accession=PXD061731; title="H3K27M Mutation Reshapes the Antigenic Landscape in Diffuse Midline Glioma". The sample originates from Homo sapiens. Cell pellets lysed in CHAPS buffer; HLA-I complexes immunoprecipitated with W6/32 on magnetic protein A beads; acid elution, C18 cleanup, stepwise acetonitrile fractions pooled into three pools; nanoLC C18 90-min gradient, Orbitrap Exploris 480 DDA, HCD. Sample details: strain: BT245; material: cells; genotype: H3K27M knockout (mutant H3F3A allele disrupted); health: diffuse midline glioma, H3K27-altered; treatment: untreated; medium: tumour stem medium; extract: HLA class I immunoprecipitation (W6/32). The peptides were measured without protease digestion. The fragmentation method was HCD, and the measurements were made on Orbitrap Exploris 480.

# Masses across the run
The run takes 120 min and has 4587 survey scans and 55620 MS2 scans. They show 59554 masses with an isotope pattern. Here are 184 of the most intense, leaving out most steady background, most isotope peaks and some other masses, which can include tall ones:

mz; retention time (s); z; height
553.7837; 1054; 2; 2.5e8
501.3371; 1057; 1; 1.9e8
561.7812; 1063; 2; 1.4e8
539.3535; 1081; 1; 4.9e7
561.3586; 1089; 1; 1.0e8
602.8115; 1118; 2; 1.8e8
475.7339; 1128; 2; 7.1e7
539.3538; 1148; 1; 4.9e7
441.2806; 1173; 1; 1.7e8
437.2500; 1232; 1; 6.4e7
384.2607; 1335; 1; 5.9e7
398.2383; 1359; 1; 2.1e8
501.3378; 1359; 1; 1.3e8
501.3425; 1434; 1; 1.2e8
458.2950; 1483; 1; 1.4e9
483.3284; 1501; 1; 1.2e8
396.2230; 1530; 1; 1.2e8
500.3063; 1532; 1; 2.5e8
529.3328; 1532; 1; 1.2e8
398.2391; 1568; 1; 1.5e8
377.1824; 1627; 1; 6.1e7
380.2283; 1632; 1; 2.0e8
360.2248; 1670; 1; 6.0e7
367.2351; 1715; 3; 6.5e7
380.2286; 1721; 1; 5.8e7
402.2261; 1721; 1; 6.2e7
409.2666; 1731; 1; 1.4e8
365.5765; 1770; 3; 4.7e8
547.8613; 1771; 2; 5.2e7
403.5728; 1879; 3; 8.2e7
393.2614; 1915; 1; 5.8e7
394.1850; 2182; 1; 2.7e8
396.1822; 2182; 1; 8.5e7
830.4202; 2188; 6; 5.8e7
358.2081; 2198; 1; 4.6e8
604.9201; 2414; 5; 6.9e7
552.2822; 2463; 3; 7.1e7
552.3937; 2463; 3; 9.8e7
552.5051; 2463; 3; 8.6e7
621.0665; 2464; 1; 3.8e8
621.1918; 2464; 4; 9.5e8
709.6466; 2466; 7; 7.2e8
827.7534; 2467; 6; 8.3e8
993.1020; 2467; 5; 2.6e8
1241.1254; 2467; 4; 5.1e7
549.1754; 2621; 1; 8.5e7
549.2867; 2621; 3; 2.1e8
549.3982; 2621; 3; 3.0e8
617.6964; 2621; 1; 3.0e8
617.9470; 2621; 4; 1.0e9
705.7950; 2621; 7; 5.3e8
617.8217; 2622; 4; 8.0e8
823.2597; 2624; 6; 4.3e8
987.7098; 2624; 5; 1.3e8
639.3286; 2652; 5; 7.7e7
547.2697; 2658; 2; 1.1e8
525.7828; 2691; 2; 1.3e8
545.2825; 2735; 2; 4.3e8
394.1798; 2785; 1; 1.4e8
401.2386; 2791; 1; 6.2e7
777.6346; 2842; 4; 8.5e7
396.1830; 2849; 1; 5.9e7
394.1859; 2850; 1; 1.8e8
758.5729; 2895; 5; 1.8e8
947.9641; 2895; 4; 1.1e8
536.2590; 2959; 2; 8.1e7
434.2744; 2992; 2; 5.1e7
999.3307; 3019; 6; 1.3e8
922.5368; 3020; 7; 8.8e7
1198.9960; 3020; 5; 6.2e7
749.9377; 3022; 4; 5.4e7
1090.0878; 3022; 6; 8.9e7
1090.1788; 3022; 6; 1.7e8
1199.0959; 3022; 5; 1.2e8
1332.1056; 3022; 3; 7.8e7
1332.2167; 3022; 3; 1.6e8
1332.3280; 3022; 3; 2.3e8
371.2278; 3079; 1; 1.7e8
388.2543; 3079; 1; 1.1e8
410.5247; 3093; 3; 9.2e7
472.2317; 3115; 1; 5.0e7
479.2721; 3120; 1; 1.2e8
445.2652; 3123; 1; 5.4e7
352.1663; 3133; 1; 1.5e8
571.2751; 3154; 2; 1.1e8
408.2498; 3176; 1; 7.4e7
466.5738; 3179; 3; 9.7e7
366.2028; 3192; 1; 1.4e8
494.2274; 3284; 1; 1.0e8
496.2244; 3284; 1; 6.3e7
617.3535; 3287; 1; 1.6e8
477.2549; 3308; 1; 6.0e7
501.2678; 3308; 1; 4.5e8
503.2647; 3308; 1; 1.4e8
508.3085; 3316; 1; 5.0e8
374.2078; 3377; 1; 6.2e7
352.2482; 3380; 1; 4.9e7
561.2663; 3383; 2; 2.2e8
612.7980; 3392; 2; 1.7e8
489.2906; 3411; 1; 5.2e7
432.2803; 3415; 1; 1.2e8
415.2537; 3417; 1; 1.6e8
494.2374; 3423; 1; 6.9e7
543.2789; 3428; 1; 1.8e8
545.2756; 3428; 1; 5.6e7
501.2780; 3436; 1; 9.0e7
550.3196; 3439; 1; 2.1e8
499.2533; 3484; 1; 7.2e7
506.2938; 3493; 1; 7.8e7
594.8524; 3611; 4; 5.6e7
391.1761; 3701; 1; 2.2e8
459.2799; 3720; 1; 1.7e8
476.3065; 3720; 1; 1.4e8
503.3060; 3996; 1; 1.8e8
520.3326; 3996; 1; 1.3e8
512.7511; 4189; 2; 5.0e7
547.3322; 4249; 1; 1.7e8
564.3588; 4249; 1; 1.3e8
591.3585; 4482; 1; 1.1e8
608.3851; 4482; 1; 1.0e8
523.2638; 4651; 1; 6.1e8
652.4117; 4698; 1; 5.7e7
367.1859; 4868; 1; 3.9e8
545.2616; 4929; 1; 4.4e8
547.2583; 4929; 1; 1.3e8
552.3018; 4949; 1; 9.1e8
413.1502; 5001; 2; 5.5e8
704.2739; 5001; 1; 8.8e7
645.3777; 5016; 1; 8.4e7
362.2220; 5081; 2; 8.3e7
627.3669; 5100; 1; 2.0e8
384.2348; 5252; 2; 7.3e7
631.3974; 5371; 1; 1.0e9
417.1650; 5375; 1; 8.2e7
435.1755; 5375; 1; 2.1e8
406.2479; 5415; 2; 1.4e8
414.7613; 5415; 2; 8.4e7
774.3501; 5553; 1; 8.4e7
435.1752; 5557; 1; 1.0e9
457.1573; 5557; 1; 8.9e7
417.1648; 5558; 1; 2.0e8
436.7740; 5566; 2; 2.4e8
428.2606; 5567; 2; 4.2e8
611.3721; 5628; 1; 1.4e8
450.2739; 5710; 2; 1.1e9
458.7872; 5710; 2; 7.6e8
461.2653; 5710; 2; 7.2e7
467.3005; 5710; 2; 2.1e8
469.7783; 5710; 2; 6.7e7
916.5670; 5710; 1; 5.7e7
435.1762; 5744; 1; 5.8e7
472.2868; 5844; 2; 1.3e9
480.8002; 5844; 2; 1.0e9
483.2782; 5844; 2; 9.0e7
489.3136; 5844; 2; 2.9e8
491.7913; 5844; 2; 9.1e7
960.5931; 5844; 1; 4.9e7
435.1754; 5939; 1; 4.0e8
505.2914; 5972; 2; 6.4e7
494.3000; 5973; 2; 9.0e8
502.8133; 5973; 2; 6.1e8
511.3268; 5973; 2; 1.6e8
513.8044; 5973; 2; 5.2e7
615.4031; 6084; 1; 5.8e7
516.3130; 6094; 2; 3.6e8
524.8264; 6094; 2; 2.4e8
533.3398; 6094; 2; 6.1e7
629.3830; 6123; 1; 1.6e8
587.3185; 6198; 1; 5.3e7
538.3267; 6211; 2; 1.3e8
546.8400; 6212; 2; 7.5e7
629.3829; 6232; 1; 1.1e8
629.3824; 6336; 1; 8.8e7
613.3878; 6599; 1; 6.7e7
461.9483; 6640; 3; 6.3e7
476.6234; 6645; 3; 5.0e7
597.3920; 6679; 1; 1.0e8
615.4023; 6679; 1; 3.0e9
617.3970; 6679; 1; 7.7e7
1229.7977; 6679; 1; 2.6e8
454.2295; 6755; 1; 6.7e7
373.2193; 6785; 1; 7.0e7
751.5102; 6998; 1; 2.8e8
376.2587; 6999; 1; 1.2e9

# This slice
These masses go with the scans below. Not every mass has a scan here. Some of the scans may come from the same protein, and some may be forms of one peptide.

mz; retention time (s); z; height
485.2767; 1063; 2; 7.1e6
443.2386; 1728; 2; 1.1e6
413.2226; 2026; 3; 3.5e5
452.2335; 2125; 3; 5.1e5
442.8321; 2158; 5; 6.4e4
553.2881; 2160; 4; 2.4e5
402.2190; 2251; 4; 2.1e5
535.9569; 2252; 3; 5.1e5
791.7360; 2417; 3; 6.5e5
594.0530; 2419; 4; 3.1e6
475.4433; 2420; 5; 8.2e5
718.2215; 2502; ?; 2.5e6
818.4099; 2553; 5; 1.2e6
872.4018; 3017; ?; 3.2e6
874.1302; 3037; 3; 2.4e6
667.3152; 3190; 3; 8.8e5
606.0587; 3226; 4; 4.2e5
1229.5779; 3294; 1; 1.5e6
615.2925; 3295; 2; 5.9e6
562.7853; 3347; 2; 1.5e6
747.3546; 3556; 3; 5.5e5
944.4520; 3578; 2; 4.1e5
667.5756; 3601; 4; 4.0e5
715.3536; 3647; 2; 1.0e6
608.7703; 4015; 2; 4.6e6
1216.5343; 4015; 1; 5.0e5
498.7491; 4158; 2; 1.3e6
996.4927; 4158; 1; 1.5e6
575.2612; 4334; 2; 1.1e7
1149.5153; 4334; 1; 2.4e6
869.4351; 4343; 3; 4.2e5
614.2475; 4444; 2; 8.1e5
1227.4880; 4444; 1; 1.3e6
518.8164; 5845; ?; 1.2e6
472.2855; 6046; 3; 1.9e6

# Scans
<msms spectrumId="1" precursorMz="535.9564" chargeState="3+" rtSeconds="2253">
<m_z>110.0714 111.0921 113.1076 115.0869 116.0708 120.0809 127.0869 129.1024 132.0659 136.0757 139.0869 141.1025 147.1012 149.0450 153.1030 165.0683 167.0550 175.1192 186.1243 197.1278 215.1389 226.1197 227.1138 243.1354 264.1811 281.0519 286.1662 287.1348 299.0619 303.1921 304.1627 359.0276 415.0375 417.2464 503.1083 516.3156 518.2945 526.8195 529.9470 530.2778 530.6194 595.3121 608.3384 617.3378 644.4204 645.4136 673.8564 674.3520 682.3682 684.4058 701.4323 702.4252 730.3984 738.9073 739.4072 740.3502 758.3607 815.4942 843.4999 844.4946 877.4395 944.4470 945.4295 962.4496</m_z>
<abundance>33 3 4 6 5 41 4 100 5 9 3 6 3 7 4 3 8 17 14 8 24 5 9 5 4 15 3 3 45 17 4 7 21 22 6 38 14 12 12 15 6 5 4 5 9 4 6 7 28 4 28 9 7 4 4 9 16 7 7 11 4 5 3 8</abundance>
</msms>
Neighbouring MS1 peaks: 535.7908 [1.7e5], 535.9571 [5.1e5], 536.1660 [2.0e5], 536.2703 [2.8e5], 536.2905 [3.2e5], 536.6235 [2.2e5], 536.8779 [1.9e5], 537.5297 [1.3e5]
What each peak is: 120.08 imm(F); 516.32 y4; 701.43 y6; 682.37 y11^2; 215.14 a2; 417.25 y3; 175.12 y1; 758.36 b6; 530.28 b4; 186.12 internal GK; 529.95 p-H2O^3; 740.35 b6-H2O; 962.45 b8; 730.40 y12-NH3^2; 674.35 y11-NH3^2+i; 673.86 y11-NH3^2; 944.45 b8-H2O; 595.31 b10^2; 243.14 b2; 739.41 y12^2+i; 738.91 y12^2; 304.16 y2; 684.41 y6-NH3; 608.34 y10-NH3^2; 945.43 b8-NH3; 287.13 y2-NH3
ID: EIMRNNFGKVLER, 99%
Source protein: Vesicle-associated membrane protein 5 (VAMP5, O95183)

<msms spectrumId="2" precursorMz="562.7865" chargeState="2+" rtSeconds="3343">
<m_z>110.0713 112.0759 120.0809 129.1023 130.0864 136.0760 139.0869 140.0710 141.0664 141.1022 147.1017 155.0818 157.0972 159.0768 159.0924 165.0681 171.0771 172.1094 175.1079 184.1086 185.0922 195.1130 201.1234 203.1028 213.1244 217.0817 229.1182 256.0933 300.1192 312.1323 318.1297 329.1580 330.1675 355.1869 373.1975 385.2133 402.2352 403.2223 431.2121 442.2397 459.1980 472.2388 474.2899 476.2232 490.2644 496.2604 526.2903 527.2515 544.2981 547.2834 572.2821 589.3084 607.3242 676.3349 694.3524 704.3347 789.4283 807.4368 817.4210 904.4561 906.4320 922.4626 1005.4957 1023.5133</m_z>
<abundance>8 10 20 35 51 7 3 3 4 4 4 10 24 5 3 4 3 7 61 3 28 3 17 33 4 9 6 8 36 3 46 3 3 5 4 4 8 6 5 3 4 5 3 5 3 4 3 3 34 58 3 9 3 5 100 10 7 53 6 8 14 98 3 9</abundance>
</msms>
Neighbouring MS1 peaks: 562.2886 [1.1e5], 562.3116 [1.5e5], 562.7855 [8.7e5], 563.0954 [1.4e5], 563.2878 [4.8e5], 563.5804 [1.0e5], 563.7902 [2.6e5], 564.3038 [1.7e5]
What each peak is: 694.35 y6; 922.46 y8; 175.11 a2; 547.28 y5; 807.44 y7; 318.13 b3; 300.12 b3-H2O; 203.10 b2; 185.09 b2-H2O; 120.08 imm(F); 201.12 y2-H2O; 906.43 b8; 217.08 internal TD; 1023.51 y9; 904.46 y8-H2O; 789.43 y7-H2O; 403.22 a4; 229.12 internal DL; 476.22 internal FGRD; 676.33 y6-H2O; 431.21 b4; 1005.50 y9-H2O; 329.16 internal GRD; 490.26 y4; 330.17 internal TDL; 442.24 internal GRDL
ID: TTDLFGRDLS, 99%
Source protein: Heterogeneous nuclear ribonucleoprotein F (HNRNPF, P52597)

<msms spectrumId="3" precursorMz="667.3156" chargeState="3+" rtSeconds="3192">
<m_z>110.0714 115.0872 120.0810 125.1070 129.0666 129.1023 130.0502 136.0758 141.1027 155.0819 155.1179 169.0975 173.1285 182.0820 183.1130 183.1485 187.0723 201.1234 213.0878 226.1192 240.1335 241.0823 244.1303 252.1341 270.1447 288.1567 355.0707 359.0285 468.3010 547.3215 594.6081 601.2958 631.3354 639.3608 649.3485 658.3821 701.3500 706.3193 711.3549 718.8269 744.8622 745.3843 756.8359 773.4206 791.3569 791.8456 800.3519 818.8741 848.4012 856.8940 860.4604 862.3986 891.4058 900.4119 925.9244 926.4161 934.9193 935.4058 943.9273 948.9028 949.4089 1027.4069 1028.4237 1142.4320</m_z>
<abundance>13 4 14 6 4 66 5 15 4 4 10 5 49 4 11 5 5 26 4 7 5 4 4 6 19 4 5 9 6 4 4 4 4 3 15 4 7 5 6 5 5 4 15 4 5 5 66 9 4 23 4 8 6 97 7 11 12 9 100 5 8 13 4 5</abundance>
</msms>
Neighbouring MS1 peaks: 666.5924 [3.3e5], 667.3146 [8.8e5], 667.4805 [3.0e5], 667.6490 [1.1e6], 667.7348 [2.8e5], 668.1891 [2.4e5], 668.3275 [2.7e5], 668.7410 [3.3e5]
What each peak is: 943.93 y16^2; 900.41 y15^2; 800.35 y13^2; 173.13 a2; 201.12 b2; 856.89 y14^2; 270.14 b3-H2O; 136.08 imm(Y); 756.84 y12^2; 1027.41 y8; 934.92 y16-H2O^2; 183.11 b2-H2O; 935.41 y16-NH3^2; 891.41 y15-H2O^2; 1142.43 y9; 791.85 y13-NH3^2; 706.32 y11^2; 182.08 y1; 288.16 b3
ID: LSSLSTLRDGNWRDGC(+57.02)Y, 99%
Source protein: SLAIN motif-containing protein 1 (SLAIN1, Q8ND83)

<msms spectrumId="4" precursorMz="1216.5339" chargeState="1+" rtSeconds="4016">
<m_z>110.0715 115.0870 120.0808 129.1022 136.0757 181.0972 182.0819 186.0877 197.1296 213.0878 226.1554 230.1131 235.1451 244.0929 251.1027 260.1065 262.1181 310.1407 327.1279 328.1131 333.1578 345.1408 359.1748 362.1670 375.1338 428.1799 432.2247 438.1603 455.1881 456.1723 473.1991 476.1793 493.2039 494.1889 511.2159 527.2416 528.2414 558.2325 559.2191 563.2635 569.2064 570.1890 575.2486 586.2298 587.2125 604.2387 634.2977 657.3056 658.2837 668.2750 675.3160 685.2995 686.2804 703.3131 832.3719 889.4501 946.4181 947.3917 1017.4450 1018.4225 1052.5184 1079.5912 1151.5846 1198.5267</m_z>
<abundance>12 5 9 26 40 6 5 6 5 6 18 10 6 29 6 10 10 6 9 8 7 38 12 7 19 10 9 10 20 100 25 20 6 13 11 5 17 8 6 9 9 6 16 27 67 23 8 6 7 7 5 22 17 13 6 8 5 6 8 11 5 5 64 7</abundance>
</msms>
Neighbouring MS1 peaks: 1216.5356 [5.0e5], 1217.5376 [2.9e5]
What each peak is: 587.21 b5-NH3; 136.08 imm(Y); 345.14 b3; 586.23 b5-H2O; 473.20 b4; 604.24 b5; 685.30 b6-H2O; 476.18 internal TDQM; 375.13 internal DQM; 686.28 b6-NH3; 703.31 b6; 359.17 internal QMV; 1018.42 b9-NH3; 230.11 b2; 432.22 internal VFNA; 120.08 imm(F); 1017.45 b9-H2O; 1198.53 p-H2O; 333.16 internal FNA; 832.37 b7-H2O; 947.39 b8-NH3; 946.42 b8-H2O; 675.32 a6; 182.08 y1
ID: QTDQMVFNAY, 99%
Source protein: Charged multivesicular body protein 7 (CHMP7, Q8WUX9)

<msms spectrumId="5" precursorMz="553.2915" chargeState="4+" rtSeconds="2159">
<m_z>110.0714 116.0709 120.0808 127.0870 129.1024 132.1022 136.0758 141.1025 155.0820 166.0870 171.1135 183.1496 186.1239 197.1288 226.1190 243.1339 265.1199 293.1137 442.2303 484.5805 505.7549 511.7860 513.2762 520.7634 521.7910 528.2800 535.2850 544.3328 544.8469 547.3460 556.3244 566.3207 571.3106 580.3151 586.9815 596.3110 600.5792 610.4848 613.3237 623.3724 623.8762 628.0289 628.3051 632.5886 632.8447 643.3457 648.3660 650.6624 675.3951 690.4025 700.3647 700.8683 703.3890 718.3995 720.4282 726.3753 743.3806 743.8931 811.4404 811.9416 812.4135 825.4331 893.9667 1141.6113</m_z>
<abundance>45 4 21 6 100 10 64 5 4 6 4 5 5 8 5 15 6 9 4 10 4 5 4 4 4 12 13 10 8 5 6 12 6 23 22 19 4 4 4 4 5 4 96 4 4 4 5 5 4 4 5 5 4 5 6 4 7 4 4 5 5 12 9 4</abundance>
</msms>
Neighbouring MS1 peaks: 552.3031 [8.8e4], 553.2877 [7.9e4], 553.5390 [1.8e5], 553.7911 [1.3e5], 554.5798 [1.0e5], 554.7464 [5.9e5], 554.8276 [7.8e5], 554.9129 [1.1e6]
What each peak is: 628.31 b6; 136.08 imm(Y); 110.07 imm(H); 596.31 b16^3; 243.13 b2; 528.28 y13^3; 825.43 b15^2; 484.58 b13^3; 132.10 y1; 293.11 internal YE; 893.97 b16^2; 743.38 y12^2; 571.31 y9^2; 265.12 internal YE-CO; 718.40 internal PERVVH; 650.66 b17^3; 513.28 b5; 1141.61 y9; 726.38 b13^2; 442.23 internal PSKE
ID: LERGGDPSKEPERVVHYEI, 90%
Source protein: NADH dehydrogenase [ubiquinone] 1 beta subcomplex subunit 8, mitochondrial (NDUFB8, O95169)

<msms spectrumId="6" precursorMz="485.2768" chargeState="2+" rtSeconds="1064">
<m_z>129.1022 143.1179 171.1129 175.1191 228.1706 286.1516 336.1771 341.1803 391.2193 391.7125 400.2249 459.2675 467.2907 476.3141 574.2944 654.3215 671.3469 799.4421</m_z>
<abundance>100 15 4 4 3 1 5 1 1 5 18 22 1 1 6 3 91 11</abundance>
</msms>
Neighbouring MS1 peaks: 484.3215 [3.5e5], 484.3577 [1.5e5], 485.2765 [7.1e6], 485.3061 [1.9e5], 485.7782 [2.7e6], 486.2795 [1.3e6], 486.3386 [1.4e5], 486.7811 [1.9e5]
What each peak is: 671.35 y6; 459.27 y4; 400.22 y7^2; 143.12 a2; 799.44 y7; 574.29 y5; 336.18 y6^2; 391.71 y7-NH3^2; 175.12 y1; 171.11 b2; 228.17 internal VK; 654.32 y6-NH3; 286.15 y2-NH3; 391.22 y7-H2O^2; 341.18 internal KPD
ID: AVKPDGVQR, 99%
Source protein: Nucleoside diphosphate kinase, mitochondrial (NME4, O00746) (or a close relative)

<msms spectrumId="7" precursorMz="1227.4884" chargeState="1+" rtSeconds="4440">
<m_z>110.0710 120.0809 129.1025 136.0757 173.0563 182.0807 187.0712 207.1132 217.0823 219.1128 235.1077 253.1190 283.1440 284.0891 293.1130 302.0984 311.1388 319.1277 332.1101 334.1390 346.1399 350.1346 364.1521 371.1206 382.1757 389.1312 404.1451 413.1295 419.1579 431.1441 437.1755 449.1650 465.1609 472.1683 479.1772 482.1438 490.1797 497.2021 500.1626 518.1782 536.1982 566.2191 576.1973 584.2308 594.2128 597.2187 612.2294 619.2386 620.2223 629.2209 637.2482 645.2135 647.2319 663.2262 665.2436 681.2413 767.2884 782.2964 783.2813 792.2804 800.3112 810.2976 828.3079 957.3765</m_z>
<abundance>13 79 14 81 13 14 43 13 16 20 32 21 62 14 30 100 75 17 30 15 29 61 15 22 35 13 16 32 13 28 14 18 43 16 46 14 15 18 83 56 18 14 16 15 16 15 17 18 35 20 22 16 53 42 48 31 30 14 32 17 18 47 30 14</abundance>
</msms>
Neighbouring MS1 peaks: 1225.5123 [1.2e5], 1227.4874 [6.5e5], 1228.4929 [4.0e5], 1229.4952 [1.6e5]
What each peak is: 302.10 internal EDG; 136.08 imm(Y); 120.08 imm(F); 350.13 internal GEY; 647.23 b6-H2O; 665.24 b6; 810.30 b7-H2O; 479.18 b4; 465.16 internal DGEY; 382.18 y3-H2O; 235.11 b2; 828.31 b7; 332.11 internal SED; 431.14 internal EDGE; 637.25 a6; 253.12 y2; 536.20 b5; 497.20 internal GEYF; 800.31 a7; 364.15 b3; 957.38 b8-H2O; 284.09 internal EDG-H2O; 182.08 y1; 389.13 internal SEDG; 207.11 a2
ID: FSEDGEYFAY, 99%
Source protein: Prolyl endopeptidase (PREP, P48147)

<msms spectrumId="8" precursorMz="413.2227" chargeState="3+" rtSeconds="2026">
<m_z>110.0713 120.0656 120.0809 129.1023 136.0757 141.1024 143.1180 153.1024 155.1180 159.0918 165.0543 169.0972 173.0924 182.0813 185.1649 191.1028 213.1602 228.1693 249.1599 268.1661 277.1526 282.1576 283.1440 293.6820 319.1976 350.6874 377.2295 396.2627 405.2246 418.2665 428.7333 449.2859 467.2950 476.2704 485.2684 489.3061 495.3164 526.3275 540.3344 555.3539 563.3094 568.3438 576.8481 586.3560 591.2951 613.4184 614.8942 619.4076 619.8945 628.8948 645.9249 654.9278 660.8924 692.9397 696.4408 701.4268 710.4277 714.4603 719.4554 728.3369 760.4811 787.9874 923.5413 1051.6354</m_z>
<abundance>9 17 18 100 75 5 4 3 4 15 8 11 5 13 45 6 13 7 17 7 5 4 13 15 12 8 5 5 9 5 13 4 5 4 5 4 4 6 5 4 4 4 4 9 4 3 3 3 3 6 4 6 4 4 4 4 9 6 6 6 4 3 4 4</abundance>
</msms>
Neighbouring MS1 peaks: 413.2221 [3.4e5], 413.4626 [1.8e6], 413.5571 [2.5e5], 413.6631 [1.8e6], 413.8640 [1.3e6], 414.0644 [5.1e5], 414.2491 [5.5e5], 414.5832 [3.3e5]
What each peak is: 136.08 imm(Y); 120.08 imm(F); 159.09 imm(W); 428.73 b6^2; 182.08 y1; 405.22 b3; 110.07 imm(H); 377.23 a3; 476.27 b7-H2O^2
ID: RTFWHKISY, 90%
Source protein: Transmembrane protein 169 (TMEM169, Q96HH4)

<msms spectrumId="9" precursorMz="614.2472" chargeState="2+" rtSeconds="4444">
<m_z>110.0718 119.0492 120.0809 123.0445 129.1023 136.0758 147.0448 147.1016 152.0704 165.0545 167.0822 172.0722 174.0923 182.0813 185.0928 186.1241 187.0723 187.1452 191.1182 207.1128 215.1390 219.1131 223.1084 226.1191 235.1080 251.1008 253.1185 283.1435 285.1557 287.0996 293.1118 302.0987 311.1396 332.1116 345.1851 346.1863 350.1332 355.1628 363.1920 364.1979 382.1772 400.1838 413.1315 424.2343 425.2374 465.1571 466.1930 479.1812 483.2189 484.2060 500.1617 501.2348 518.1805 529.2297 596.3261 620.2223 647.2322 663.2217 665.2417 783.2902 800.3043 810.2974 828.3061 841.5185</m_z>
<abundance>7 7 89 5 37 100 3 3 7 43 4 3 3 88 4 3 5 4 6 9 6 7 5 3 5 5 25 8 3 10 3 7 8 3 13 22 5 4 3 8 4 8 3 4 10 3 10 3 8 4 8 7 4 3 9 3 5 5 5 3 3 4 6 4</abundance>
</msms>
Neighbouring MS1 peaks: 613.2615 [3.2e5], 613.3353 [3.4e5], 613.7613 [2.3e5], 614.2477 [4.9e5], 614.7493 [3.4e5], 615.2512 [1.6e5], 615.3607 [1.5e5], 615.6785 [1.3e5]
Same neutral mass as scan 7, at another charge and at about the same time. Recurring here: that scan's b2, b4, b6, b7, y1 and y2.
What each peak is: 136.08 imm(Y); 120.08 imm(F); 182.08 y1; 253.12 y2; 207.11 a2; 400.18 y3; 311.14 internal YF; 283.14 internal YF-CO; 219.11 internal FA; 302.10 internal EDG; 191.12 internal FA-CO; 828.31 b7; 647.23 b6-H2O; 665.24 b6; 350.13 internal GEY; 235.11 b2; 187.07 internal GE; 810.30 b7-H2O; 382.18 y3-H2O; 479.18 b4; 332.11 internal SED; 293.11 internal EY
ID: FSEDGEYFAY, 99%
Source protein: Prolyl endopeptidase (PREP, P48147)

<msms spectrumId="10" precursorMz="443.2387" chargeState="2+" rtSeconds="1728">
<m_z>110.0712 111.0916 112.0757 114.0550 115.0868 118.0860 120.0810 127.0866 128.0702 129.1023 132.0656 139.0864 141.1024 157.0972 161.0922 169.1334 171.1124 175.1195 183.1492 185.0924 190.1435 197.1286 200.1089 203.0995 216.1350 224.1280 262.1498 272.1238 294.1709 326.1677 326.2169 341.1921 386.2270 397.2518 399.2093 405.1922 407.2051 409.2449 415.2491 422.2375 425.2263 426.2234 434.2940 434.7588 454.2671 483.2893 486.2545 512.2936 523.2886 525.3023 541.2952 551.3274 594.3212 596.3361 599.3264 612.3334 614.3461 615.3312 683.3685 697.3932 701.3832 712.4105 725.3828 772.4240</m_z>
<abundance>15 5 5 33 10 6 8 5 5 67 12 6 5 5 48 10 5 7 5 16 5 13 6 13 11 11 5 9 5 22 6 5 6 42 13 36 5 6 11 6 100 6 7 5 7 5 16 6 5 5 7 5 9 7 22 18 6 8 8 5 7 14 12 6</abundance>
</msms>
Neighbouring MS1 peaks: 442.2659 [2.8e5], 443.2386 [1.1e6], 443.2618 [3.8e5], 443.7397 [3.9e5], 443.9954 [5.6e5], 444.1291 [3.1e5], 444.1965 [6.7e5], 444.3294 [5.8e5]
What each peak is: 161.09 y2; 114.06 b1; 185.09 b2; 486.25 y5; 725.38 b7; 272.12 b3; 683.37 y7-H2O; 454.27 internal KPVE; 701.38 y7; 596.34 b6; 772.42 y8; 614.35 y6; 157.10 a2; 697.39 a7
ID: (+42.01)-AASKPVEAA, 99%
Source protein: Mitochondrial import receptor subunit TOM70 (TOMM70, O94826)

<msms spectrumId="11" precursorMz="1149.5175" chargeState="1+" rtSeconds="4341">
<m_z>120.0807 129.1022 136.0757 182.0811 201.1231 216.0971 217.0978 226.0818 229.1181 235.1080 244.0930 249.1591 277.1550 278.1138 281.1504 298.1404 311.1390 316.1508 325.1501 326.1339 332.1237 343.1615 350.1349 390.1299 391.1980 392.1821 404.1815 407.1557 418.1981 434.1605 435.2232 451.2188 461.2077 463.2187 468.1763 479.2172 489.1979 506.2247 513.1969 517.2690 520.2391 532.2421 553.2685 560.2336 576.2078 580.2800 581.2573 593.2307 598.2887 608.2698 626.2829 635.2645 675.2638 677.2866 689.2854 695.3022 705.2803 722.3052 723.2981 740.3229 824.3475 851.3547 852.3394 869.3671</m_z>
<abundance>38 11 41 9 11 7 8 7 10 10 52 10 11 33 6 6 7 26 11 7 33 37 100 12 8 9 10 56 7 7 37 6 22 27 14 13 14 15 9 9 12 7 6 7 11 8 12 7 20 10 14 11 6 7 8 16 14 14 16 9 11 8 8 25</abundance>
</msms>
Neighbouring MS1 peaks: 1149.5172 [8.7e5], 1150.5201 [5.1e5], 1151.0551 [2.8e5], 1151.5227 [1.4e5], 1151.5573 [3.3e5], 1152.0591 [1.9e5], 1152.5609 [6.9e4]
What each peak is: 350.13 b3; 407.16 internal YNE; 136.08 imm(Y); 120.08 imm(F); 435.22 a4; 343.16 internal NEV; 463.22 b4; 316.15 internal SDL; 869.37 b7; 598.29 a5; 723.30 b6-NH3; 506.22 y4-H2O; 626.28 b5; 479.22 internal SDLY; 520.24 internal LYNE; 325.15 internal NEV-H2O; 235.11 b2; 608.27 b5-H2O; 182.08 y1; 740.32 b6; 392.18 y3-H2O; 391.20 internal LYN; 852.34 b7-NH3; 851.35 b7-H2O; 281.15 y2; 298.14 internal SDL-H2O
ID: FSDLYNEVY, 99%
Source protein: Spermine oxidase (SMOX, Q9NWM0)

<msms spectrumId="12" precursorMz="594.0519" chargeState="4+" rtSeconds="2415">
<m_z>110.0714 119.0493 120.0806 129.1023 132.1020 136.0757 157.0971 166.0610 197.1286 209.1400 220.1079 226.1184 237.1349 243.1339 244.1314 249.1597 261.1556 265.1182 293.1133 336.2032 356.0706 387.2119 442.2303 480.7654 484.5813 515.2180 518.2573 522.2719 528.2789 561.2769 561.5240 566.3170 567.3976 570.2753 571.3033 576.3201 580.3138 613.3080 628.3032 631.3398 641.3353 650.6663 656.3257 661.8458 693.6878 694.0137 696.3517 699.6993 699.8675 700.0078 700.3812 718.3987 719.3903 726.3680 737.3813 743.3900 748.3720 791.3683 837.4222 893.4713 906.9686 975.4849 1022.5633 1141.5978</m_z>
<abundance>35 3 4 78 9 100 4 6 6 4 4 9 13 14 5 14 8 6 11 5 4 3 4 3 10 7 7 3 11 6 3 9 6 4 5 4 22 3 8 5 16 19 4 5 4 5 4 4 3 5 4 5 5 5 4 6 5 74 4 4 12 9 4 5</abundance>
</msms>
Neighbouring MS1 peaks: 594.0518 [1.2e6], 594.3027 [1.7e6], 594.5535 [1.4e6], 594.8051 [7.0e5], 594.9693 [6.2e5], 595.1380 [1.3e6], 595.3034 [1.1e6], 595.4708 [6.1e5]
Against scan 5, the neutral mass is about 163.04 Da heavier. Shared peaks include that scan's y1, y9, y9^2, y12^2 and y13^3. Moved by the same mass, divided by the ion's charge: that scan's b15^2 to 906.97 (b16^2 here), b16^2 to 975.48 (b17^2 here), b16^3 to 650.67 (b17^3 here).
What each peak is: 136.08 imm(Y); 791.37 b7; 110.07 imm(H); 650.67 b17^3; 243.13 y2-H2O; 249.16 a2; 237.13 internal VH; 906.97 b16^2; 293.11 internal YE; 528.28 y13^3; 132.10 y1; 975.48 b17^2; 265.12 internal YE-CO; 743.39 y12^2; 571.30 y9^2; 718.40 internal PERVVH; 1141.60 y9; 336.20 internal VVH; 656.33 b12-H2O^2; 442.23 internal PSKE; 209.14 internal VH-CO; 737.38 y19^3; 699.87 y11^2
ID: YLERGGDPSKEPERVVHYEI, 90%
Source protein: NADH dehydrogenase [ubiquinone] 1 beta subcomplex subunit 8, mitochondrial (NDUFB8, O95169)

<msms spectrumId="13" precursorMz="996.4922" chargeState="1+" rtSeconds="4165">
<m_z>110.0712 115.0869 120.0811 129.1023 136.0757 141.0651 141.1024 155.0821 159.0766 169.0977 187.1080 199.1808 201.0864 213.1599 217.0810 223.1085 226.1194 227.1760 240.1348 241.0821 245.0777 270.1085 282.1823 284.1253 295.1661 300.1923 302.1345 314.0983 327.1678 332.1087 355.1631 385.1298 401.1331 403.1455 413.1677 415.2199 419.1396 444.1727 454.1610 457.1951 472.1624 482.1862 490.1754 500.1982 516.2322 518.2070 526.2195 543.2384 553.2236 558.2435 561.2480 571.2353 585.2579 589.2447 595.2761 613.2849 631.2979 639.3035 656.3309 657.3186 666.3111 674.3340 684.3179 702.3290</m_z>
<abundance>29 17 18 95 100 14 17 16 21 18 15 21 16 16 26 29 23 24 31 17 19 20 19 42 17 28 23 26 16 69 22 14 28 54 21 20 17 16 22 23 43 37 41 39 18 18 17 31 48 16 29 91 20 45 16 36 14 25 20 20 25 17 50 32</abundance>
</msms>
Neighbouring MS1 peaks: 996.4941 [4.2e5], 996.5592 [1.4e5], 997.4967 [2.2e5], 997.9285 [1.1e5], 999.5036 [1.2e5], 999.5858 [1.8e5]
What each peak is: 136.08 imm(Y); 571.24 b6-H2O; 332.11 internal SED; 403.15 b4; 684.32 b7-H2O; 589.24 b6; 472.16 b5-H2O; 284.13 internal DSV-H2O; 490.18 b5; 702.33 b7; 561.25 a6; 300.19 internal SVL; 314.10 internal SED-H2O; 302.13 internal DSV; 159.08 b2; 415.22 internal DSVL; 282.18 internal SVL-H2O; 674.33 a7; 295.17 y2; 419.14 internal SEDS; 385.13 b4-H2O
ID: ASEDSVLLY, 99%
Source protein: Chromatin assembly factor 1 subunit B (CHAF1B, Q13112)

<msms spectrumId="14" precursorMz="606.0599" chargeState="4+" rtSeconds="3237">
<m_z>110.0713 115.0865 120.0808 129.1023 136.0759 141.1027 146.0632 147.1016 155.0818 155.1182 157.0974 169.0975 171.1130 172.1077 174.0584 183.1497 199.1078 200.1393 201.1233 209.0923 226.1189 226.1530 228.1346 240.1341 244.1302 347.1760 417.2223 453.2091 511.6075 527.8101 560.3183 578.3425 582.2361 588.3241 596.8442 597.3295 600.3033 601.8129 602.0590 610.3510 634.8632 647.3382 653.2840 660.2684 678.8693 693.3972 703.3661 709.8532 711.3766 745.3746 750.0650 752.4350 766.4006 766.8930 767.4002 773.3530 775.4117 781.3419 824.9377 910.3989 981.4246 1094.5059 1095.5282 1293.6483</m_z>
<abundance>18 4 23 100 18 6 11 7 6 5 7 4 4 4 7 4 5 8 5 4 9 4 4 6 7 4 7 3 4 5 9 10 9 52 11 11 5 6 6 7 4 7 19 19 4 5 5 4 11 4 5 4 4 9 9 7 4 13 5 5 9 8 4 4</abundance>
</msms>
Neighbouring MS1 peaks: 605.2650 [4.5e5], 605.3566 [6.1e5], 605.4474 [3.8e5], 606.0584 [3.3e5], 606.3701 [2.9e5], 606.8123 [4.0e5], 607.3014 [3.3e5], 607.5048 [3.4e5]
What each peak is: 660.27 b5; 653.28 y5; 136.08 imm(Y); 781.34 y6; 711.38 y12^2; 146.06 a1; 767.40 y13-NH3^2+i; 981.42 y8; 766.89 y13-NH3^2; 1094.51 y9; 647.34 y11^2; 773.35 b6; 174.06 b1; 824.94 y14^2; 910.40 y7; 750.07 y19^3; 600.30 b10^2; 1293.65 y11; 766.40 y13-H2O^2; 775.41 y13^2; 209.09 b3^2; 453.21 y3
ID: (+42.01)-MDKNELVQKAKLAEQAERYD, 99%
Source protein: 14-3-3 protein zeta/delta (YWHAZ, P63104)

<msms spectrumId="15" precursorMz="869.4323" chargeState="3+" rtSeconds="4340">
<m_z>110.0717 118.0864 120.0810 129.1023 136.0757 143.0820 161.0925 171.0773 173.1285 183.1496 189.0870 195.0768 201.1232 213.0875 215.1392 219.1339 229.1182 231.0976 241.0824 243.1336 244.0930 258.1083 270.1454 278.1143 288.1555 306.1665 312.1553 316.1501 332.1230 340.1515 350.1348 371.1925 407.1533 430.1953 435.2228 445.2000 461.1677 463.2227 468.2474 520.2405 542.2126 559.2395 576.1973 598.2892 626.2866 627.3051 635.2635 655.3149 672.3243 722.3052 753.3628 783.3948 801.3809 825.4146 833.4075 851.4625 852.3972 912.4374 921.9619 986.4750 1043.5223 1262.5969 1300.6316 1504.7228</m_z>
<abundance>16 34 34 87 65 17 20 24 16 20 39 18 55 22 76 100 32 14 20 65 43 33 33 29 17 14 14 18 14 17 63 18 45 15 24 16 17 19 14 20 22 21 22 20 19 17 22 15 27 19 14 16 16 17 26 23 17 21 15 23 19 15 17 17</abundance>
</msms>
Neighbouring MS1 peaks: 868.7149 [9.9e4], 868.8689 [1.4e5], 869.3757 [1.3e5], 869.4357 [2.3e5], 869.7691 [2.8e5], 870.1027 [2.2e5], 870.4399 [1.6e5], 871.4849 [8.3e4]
What each peak is: 219.13 y2; 215.14 a2; 243.13 b2; 201.12 y2-H2O; 118.09 y1; 672.32 b6; 986.48 b18^2; 542.21 b5-NH3; 559.24 b5; 371.19 internal IQE; 1504.72 b14; 288.16 y3-H2O; 445.20 b4; 801.38 b15^2; 430.20 internal SDNI; 921.96 b17^2; 468.25 internal PIQE; 312.16 b3-H2O; 306.17 y3
ID: LESDNISSTLSNKDPIQEVETSTV, 90%
Source protein: Transmembrane protein 169 (TMEM169, Q96HH4)

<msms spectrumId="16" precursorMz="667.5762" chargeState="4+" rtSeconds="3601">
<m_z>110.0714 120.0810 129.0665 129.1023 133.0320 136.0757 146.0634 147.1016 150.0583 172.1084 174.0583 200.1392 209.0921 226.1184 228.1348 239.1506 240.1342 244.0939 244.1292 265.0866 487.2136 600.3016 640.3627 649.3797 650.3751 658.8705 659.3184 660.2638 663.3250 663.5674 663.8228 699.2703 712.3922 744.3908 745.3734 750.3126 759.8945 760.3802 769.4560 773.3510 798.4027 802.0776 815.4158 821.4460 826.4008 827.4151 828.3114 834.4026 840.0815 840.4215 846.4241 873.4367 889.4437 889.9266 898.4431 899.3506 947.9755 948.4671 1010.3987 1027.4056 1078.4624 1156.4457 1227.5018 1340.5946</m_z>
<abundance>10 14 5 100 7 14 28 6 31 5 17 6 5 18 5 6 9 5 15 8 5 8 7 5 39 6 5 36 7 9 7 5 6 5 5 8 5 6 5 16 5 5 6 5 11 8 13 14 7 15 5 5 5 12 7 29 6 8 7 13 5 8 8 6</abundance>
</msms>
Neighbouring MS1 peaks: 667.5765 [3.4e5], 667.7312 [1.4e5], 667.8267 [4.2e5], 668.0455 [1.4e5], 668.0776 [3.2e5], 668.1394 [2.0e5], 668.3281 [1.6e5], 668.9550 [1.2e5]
Against scan 14, this peptide measures about 246.07 Da heavier. Shared peaks include scan 14's b1, b3^2, b5, b6 and b10^2. Moved by the same mass: that scan's y3 to 699.27 (y5 here), y5 to 899.35 (y7 here), y6 to 1027.41 (y8 here), y7 to 1156.45 (y9 here), y8 to 1227.50 (y10 here).
What each peak is: 660.26 b5; 150.06 y1; 899.35 y7; 146.06 a1; 174.06 b1; 773.35 b6; 840.42 b21^3+i; 244.13 internal DK; 136.08 imm(Y); 834.40 y14^2; 1027.41 y8; 828.31 y6; 889.93 y15-NH3^2; 1227.50 y10; 265.09 y2; 1156.45 y9; 600.30 b10^2; 663.33 p-NH3^4; 898.44 y15^2; 1010.40 y8-NH3; 840.08 b21^3; 947.98 y16^2; 1340.59 y11; 712.39 b12-NH3^2; 200.14 internal KA; 244.09 internal NE; 228.13 internal VQ; 889.44 y15-H2O^2; 699.27 y5; 487.21 internal DKNE; 209.09 b3^2
ID: (+42.01)-MDKNELVQKAKLAEQAERYDDM, 99%
Source protein: 14-3-3 protein zeta/delta (YWHAZ, P63104)

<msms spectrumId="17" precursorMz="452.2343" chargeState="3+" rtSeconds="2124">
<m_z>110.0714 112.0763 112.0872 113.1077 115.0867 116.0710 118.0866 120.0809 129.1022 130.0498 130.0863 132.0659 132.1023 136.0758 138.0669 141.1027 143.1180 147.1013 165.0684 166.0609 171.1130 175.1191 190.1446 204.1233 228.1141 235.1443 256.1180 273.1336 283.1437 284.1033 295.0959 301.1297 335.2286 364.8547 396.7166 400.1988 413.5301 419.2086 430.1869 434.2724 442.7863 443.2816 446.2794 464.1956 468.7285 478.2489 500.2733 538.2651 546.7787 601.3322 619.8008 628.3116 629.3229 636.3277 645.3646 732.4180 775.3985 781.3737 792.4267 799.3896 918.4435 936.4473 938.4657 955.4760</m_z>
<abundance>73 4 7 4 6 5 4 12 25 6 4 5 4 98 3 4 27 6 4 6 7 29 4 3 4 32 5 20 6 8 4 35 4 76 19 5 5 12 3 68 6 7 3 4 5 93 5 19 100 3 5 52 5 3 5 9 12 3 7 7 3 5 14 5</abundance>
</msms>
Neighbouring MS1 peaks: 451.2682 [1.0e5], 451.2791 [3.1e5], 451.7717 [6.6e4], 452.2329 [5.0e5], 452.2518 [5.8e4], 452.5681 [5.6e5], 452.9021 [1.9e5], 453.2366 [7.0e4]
What each peak is: 546.78 y7^2; 136.08 imm(Y); 478.25 y6^2; 364.85 y7^3; 110.07 imm(H); 628.31 y8^2; 301.13 internal YH; 235.14 a2; 175.12 y1; 273.13 internal YH-CO; 396.72 y5^2; 538.27 y7-NH3^2; 938.47 y6-NH3; 775.40 y5-NH3; 419.21 y8^3; 120.08 imm(F); 112.09 imm(R-NH3); 792.43 y5; 619.80 y8-NH3^2; 500.27 y3-NH3; 400.20 b3; 645.36 y4; 464.20 internal YHY
ID: VYHYFQWRR, 99%
Source protein: Cytochrome c oxidase assembly protein COX14 (COX14, Q96I36)

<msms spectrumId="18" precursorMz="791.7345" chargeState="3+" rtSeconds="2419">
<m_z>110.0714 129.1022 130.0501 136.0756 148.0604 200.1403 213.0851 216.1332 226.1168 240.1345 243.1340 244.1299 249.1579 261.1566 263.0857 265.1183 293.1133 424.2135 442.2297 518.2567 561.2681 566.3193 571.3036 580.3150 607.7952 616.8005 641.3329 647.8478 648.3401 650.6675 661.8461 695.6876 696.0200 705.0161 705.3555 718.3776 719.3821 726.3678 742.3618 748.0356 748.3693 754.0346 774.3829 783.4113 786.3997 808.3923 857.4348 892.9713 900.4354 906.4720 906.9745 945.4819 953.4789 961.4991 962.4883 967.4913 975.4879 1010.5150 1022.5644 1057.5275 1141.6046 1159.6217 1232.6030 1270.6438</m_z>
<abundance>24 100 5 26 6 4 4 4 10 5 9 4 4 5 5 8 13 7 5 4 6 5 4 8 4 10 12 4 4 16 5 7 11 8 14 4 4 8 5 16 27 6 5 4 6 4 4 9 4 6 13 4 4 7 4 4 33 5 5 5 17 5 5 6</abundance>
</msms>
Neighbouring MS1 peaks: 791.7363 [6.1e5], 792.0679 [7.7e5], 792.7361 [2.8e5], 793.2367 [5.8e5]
The same neutral mass as scan 12, at another charge and at about the same time. Recurring here: scan 12's b16^2, b17^2, y9 and y9^2.
What each peak is: 975.49 b17^2; 136.08 imm(Y); 110.07 imm(H); 1141.60 y9; 906.97 b16^2; 616.80 b11^2; 243.13 y2-H2O; 424.21 y3; 561.27 y4; 1270.64 y10; 442.23 internal PSKE; 1232.60 b11; 783.41 y13-NH3^2; 571.30 y9^2; 857.43 b15^2; 607.80 b11-H2O^2; 249.16 a2
ID: YLERGGDPSKEPERVVHYEI, 90%
Source protein: NADH dehydrogenase [ubiquinone] 1 beta subcomplex subunit 8, mitochondrial (NDUFB8, O95169)

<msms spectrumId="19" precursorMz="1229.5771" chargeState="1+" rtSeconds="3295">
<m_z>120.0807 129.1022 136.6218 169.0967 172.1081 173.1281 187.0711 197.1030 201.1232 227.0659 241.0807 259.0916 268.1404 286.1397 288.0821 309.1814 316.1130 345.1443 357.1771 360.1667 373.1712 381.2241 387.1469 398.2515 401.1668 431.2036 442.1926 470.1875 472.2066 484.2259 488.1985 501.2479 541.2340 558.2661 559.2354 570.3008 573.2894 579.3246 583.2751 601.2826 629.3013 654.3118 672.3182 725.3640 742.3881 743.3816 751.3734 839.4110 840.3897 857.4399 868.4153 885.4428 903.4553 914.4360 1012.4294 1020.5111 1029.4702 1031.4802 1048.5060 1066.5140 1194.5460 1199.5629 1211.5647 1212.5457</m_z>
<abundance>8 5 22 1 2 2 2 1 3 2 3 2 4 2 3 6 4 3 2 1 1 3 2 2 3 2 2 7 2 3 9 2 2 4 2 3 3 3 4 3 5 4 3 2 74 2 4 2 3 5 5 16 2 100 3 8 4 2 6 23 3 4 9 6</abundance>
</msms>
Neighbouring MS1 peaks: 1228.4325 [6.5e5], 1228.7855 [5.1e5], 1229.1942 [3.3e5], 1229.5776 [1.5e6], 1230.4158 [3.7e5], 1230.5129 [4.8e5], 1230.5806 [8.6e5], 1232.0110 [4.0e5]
What each peak is: 914.44 y8; 742.39 y6; 885.44 b9; 1211.56 p-H2O; 488.20 b5; 1020.51 a10; 470.19 b5-H2O; 1048.51 b10; 1212.55 p-NH3; 629.30 y5; 868.42 b9-NH3; 1029.47 y9; 558.27 y4; 583.28 b6-H2O; 654.31 b7-H2O; 601.28 b6; 672.32 b7; 573.29 a6; 201.12 b2; 401.17 internal LDGD; 840.39 y7-NH3; 288.08 internal DGD; 345.14 y2; 1012.43 y9-NH3; 398.25 internal LAGR; 501.25 y3; 173.13 a2; 839.41 y7-H2O; 286.14 internal LDG; 1031.48 b10-NH3; 357.18 internal GDLA; 725.36 y6-NH3; 373.17 b4
ID: SLDGDLAGRYY, 99%
Source protein: Creatine kinase B-type (CKB, P12277)

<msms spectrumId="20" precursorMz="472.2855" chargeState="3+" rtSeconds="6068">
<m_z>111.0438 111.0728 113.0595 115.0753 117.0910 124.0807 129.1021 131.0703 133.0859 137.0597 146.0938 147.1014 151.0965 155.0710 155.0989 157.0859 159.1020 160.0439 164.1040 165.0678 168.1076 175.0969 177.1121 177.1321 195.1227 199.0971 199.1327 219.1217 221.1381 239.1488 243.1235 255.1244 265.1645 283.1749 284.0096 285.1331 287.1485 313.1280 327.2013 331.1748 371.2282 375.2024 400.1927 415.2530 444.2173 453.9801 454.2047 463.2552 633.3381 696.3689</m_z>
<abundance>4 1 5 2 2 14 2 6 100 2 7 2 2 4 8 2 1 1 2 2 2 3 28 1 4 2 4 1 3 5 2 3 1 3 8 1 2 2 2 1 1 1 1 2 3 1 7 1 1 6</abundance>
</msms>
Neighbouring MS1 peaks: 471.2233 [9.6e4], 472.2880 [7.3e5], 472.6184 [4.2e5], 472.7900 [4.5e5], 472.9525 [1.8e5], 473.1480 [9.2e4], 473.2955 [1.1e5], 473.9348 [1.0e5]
What each peak is: none
ID: no confident match

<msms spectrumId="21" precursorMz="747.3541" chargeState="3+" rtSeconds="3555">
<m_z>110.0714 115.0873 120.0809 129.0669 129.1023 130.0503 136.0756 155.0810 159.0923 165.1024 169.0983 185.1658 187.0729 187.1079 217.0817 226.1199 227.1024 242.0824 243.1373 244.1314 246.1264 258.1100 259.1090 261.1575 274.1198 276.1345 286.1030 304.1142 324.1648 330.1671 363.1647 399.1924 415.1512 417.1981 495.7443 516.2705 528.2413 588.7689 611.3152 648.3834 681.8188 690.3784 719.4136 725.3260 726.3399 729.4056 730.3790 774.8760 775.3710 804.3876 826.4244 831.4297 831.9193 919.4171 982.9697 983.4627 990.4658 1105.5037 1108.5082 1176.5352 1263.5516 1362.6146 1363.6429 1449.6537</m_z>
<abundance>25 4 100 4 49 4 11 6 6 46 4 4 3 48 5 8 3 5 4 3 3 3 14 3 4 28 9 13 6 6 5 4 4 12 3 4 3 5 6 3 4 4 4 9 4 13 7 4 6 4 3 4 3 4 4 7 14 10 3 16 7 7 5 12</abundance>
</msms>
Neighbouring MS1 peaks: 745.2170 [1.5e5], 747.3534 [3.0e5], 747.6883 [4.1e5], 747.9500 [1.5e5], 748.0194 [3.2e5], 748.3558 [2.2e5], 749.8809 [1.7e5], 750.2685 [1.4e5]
What each peak is: 120.08 imm(F); 187.11 y2; 276.13 b2; 110.07 imm(H); 1176.54 y12; 259.11 b2-NH3; 990.47 y10; 304.11 internal SSE; 1449.65 y14; 417.20 internal SSEL; 1105.50 y11; 725.33 y14^2; 286.10 internal SSE-H2O; 1362.61 y13; 983.46 y19^2+i; 159.09 imm(W); 324.16 y3; 330.17 internal SEL; 775.37 y15^2+i; 611.32 y6; 217.08 internal SE; 363.16 b3; 588.77 y12^2; 982.97 y19^2; 774.88 y15^2; 169.10 y2-H2O; 681.82 y13^2; 274.12 internal SW; 187.07 internal AD; 495.74 y10^2
ID: FQSSELVSWADGGQHSSIHPA, 99%
Source protein: Nucleoside diphosphate kinase, mitochondrial (NME4, O00746)

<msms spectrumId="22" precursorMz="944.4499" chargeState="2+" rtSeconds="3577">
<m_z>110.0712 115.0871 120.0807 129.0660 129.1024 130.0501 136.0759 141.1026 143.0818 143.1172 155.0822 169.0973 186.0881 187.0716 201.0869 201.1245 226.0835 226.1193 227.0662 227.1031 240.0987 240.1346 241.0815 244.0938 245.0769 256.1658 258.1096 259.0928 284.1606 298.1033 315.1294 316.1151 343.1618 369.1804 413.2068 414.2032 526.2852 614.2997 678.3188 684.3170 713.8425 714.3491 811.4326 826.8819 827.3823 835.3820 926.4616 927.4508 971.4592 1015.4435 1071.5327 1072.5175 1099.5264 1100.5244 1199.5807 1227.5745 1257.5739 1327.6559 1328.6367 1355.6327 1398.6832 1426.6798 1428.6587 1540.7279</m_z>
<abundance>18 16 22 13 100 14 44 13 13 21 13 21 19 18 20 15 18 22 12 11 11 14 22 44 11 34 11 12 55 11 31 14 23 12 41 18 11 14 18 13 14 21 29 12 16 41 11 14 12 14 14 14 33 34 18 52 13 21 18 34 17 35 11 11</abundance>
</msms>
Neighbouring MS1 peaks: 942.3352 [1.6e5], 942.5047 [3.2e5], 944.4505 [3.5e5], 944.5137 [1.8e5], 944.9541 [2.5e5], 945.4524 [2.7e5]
What each peak is: 284.16 b3; 1227.57 b10; 835.38 b14^2; 413.21 b4; 1426.68 b12; 1355.63 b11; 256.17 a3; 1100.52 b9+i; 1099.53 b9; 315.13 internal ANE; 811.43 b7; 343.16 internal NEV; 714.35 b12^2+i; 678.32 b11^2; 1199.58 a10; 1398.68 a12; 827.38 b14-NH3^2+i; 201.12 y2-H2O; 713.84 b12^2; 614.30 b10^2; 1071.53 a9; 143.08 a2; 971.46 b8; 826.88 b14-NH3^2; 526.29 b5; 1540.73 b13
ID: (+42.01)-AGIELERC(+57.02)QQQANEVT, 99%
Source protein: Vesicle-associated membrane protein 5 (VAMP5, O95183)

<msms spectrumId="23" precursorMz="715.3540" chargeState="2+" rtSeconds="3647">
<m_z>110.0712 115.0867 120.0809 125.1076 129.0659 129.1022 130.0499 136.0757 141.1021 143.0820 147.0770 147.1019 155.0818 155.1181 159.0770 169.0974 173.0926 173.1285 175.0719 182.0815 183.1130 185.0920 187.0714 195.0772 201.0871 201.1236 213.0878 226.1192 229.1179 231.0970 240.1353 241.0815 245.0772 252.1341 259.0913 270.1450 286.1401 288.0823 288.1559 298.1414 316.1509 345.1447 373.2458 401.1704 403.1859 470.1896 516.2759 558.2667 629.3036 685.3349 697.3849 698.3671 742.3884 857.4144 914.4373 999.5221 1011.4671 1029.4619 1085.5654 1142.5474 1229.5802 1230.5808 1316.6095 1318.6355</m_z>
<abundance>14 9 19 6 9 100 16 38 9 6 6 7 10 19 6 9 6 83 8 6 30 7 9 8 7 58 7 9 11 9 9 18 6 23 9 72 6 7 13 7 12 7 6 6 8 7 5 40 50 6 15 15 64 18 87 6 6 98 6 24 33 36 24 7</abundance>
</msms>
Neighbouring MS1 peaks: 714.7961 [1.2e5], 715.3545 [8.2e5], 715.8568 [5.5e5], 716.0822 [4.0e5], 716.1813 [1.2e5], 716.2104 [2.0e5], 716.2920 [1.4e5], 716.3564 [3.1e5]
Against scan 19, this peptide measures about 200.12 Da heavier. The peaks in common include scan 19's y2, y4, y5, y6, y8 and y9. Moved by the same mass: that scan's b9 to 1085.57 (b11 here).
What each peak is: 1029.46 y9; 914.44 y8; 173.13 a2; 270.15 b3-H2O; 742.39 y6; 201.12 b2; 629.30 y5; 558.27 y4; 136.08 imm(Y); 1230.58 y11+i; 1229.58 y11; 183.11 b2-H2O; 1316.61 y12; 1142.55 y10; 857.41 y7; 288.16 b3; 316.15 internal SLD; 229.12 internal LD; 129.07 internal AG; 175.07 internal SS; 298.14 internal SLD-H2O; 288.08 internal DGD; 345.14 y2; 147.08 internal SS-CO; 286.14 internal LDG; 182.08 y1; 1085.57 b11
ID: LSSLDGDLAGRYY, 99%
Source protein: Creatine kinase B-type (CKB, P12277)

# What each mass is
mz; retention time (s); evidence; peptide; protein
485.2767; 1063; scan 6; AVKPDGVQR; NME4 (or a close relative)
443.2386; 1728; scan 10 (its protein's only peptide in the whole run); (+42.01)-AASKPVEAA; TOMM70 (rests on one peptide)
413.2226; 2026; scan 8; RTFWHKISY; TMEM169
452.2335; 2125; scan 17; VYHYFQWRR; COX14
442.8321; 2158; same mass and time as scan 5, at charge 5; LERGGDPSKEPERVVHYEI; NDUFB8
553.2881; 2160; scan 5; LERGGDPSKEPERVVHYEI; NDUFB8
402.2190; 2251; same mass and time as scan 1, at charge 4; EIMRNNFGKVLER; VAMP5
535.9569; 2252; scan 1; EIMRNNFGKVLER; VAMP5
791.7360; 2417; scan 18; YLERGGDPSKEPERVVHYEI; NDUFB8
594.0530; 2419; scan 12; YLERGGDPSKEPERVVHYEI; NDUFB8
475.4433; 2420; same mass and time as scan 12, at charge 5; YLERGGDPSKEPERVVHYEI; NDUFB8
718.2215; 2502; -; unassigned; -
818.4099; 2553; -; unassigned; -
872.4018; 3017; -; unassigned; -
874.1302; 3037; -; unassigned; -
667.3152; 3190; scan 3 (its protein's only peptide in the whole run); LSSLSTLRDGNWRDGC(+57.02)Y; SLAIN1 (rests on one peptide)
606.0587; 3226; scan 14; (+42.01)-MDKNELVQKAKLAEQAERYD; YWHAZ
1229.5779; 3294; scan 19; SLDGDLAGRYY; CKB
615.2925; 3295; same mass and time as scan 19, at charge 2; SLDGDLAGRYY; CKB
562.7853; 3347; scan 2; TTDLFGRDLS; HNRNPF
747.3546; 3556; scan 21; FQSSELVSWADGGQHSSIHPA; NME4
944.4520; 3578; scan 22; (+42.01)-AGIELERC(+57.02)QQQANEVT; VAMP5
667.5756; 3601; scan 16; (+42.01)-MDKNELVQKAKLAEQAERYDDM; YWHAZ
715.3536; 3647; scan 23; LSSLDGDLAGRYY; CKB
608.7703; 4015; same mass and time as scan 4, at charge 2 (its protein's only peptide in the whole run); QTDQMVFNAY; CHMP7 (rests on one peptide)
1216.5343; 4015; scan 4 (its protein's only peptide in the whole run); QTDQMVFNAY; CHMP7 (rests on one peptide)
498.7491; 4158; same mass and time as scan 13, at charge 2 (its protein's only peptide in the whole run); ASEDSVLLY; CHAF1B (rests on one peptide)
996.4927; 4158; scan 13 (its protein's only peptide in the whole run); ASEDSVLLY; CHAF1B (rests on one peptide)
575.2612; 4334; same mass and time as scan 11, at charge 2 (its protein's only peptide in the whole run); FSDLYNEVY; SMOX (rests on one peptide)
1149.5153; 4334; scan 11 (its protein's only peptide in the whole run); FSDLYNEVY; SMOX (rests on one peptide)
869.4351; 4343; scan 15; LESDNISSTLSNKDPIQEVETSTV; TMEM169
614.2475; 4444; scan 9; FSEDGEYFAY; PREP
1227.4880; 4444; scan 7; FSEDGEYFAY; PREP
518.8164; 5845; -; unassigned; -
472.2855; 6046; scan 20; unassigned; -

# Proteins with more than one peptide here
- Scans 1 and 22: 2 peptides of Vesicle-associated membrane protein 5 (VAMP5, O95183). These scans cover residues 2-30 of its 116 residues.
- Scans 5, 12 and 18: 2 peptides of NADH dehydrogenase [ubiquinone] 1 beta subcomplex subunit 8, mitochondrial (NDUFB8, O95169). These scans cover residues 167-186 of its 186 residues.
- Scans 6 and 21: 2 peptides of Nucleoside diphosphate kinase, mitochondrial (NME4, O00746). These scans cover residues 43-51 and 167-187 of its 187 residues. 1 of the peptides could also come from a close relative.
- Scans 8 and 15: 2 peptides of Transmembrane protein 169 (TMEM169, Q96HH4). These scans cover residues 198-206 and 274-297 of its 297 residues.
- Scans 14 and 16: 2 peptides of 14-3-3 protein zeta/delta (YWHAZ, P63104). These scans cover residues 1-22 of its 245 residues.
- Scans 19 and 23: 2 peptides of Creatine kinase B-type (CKB, P12277). These scans cover residues 162-174 of its 381 residues.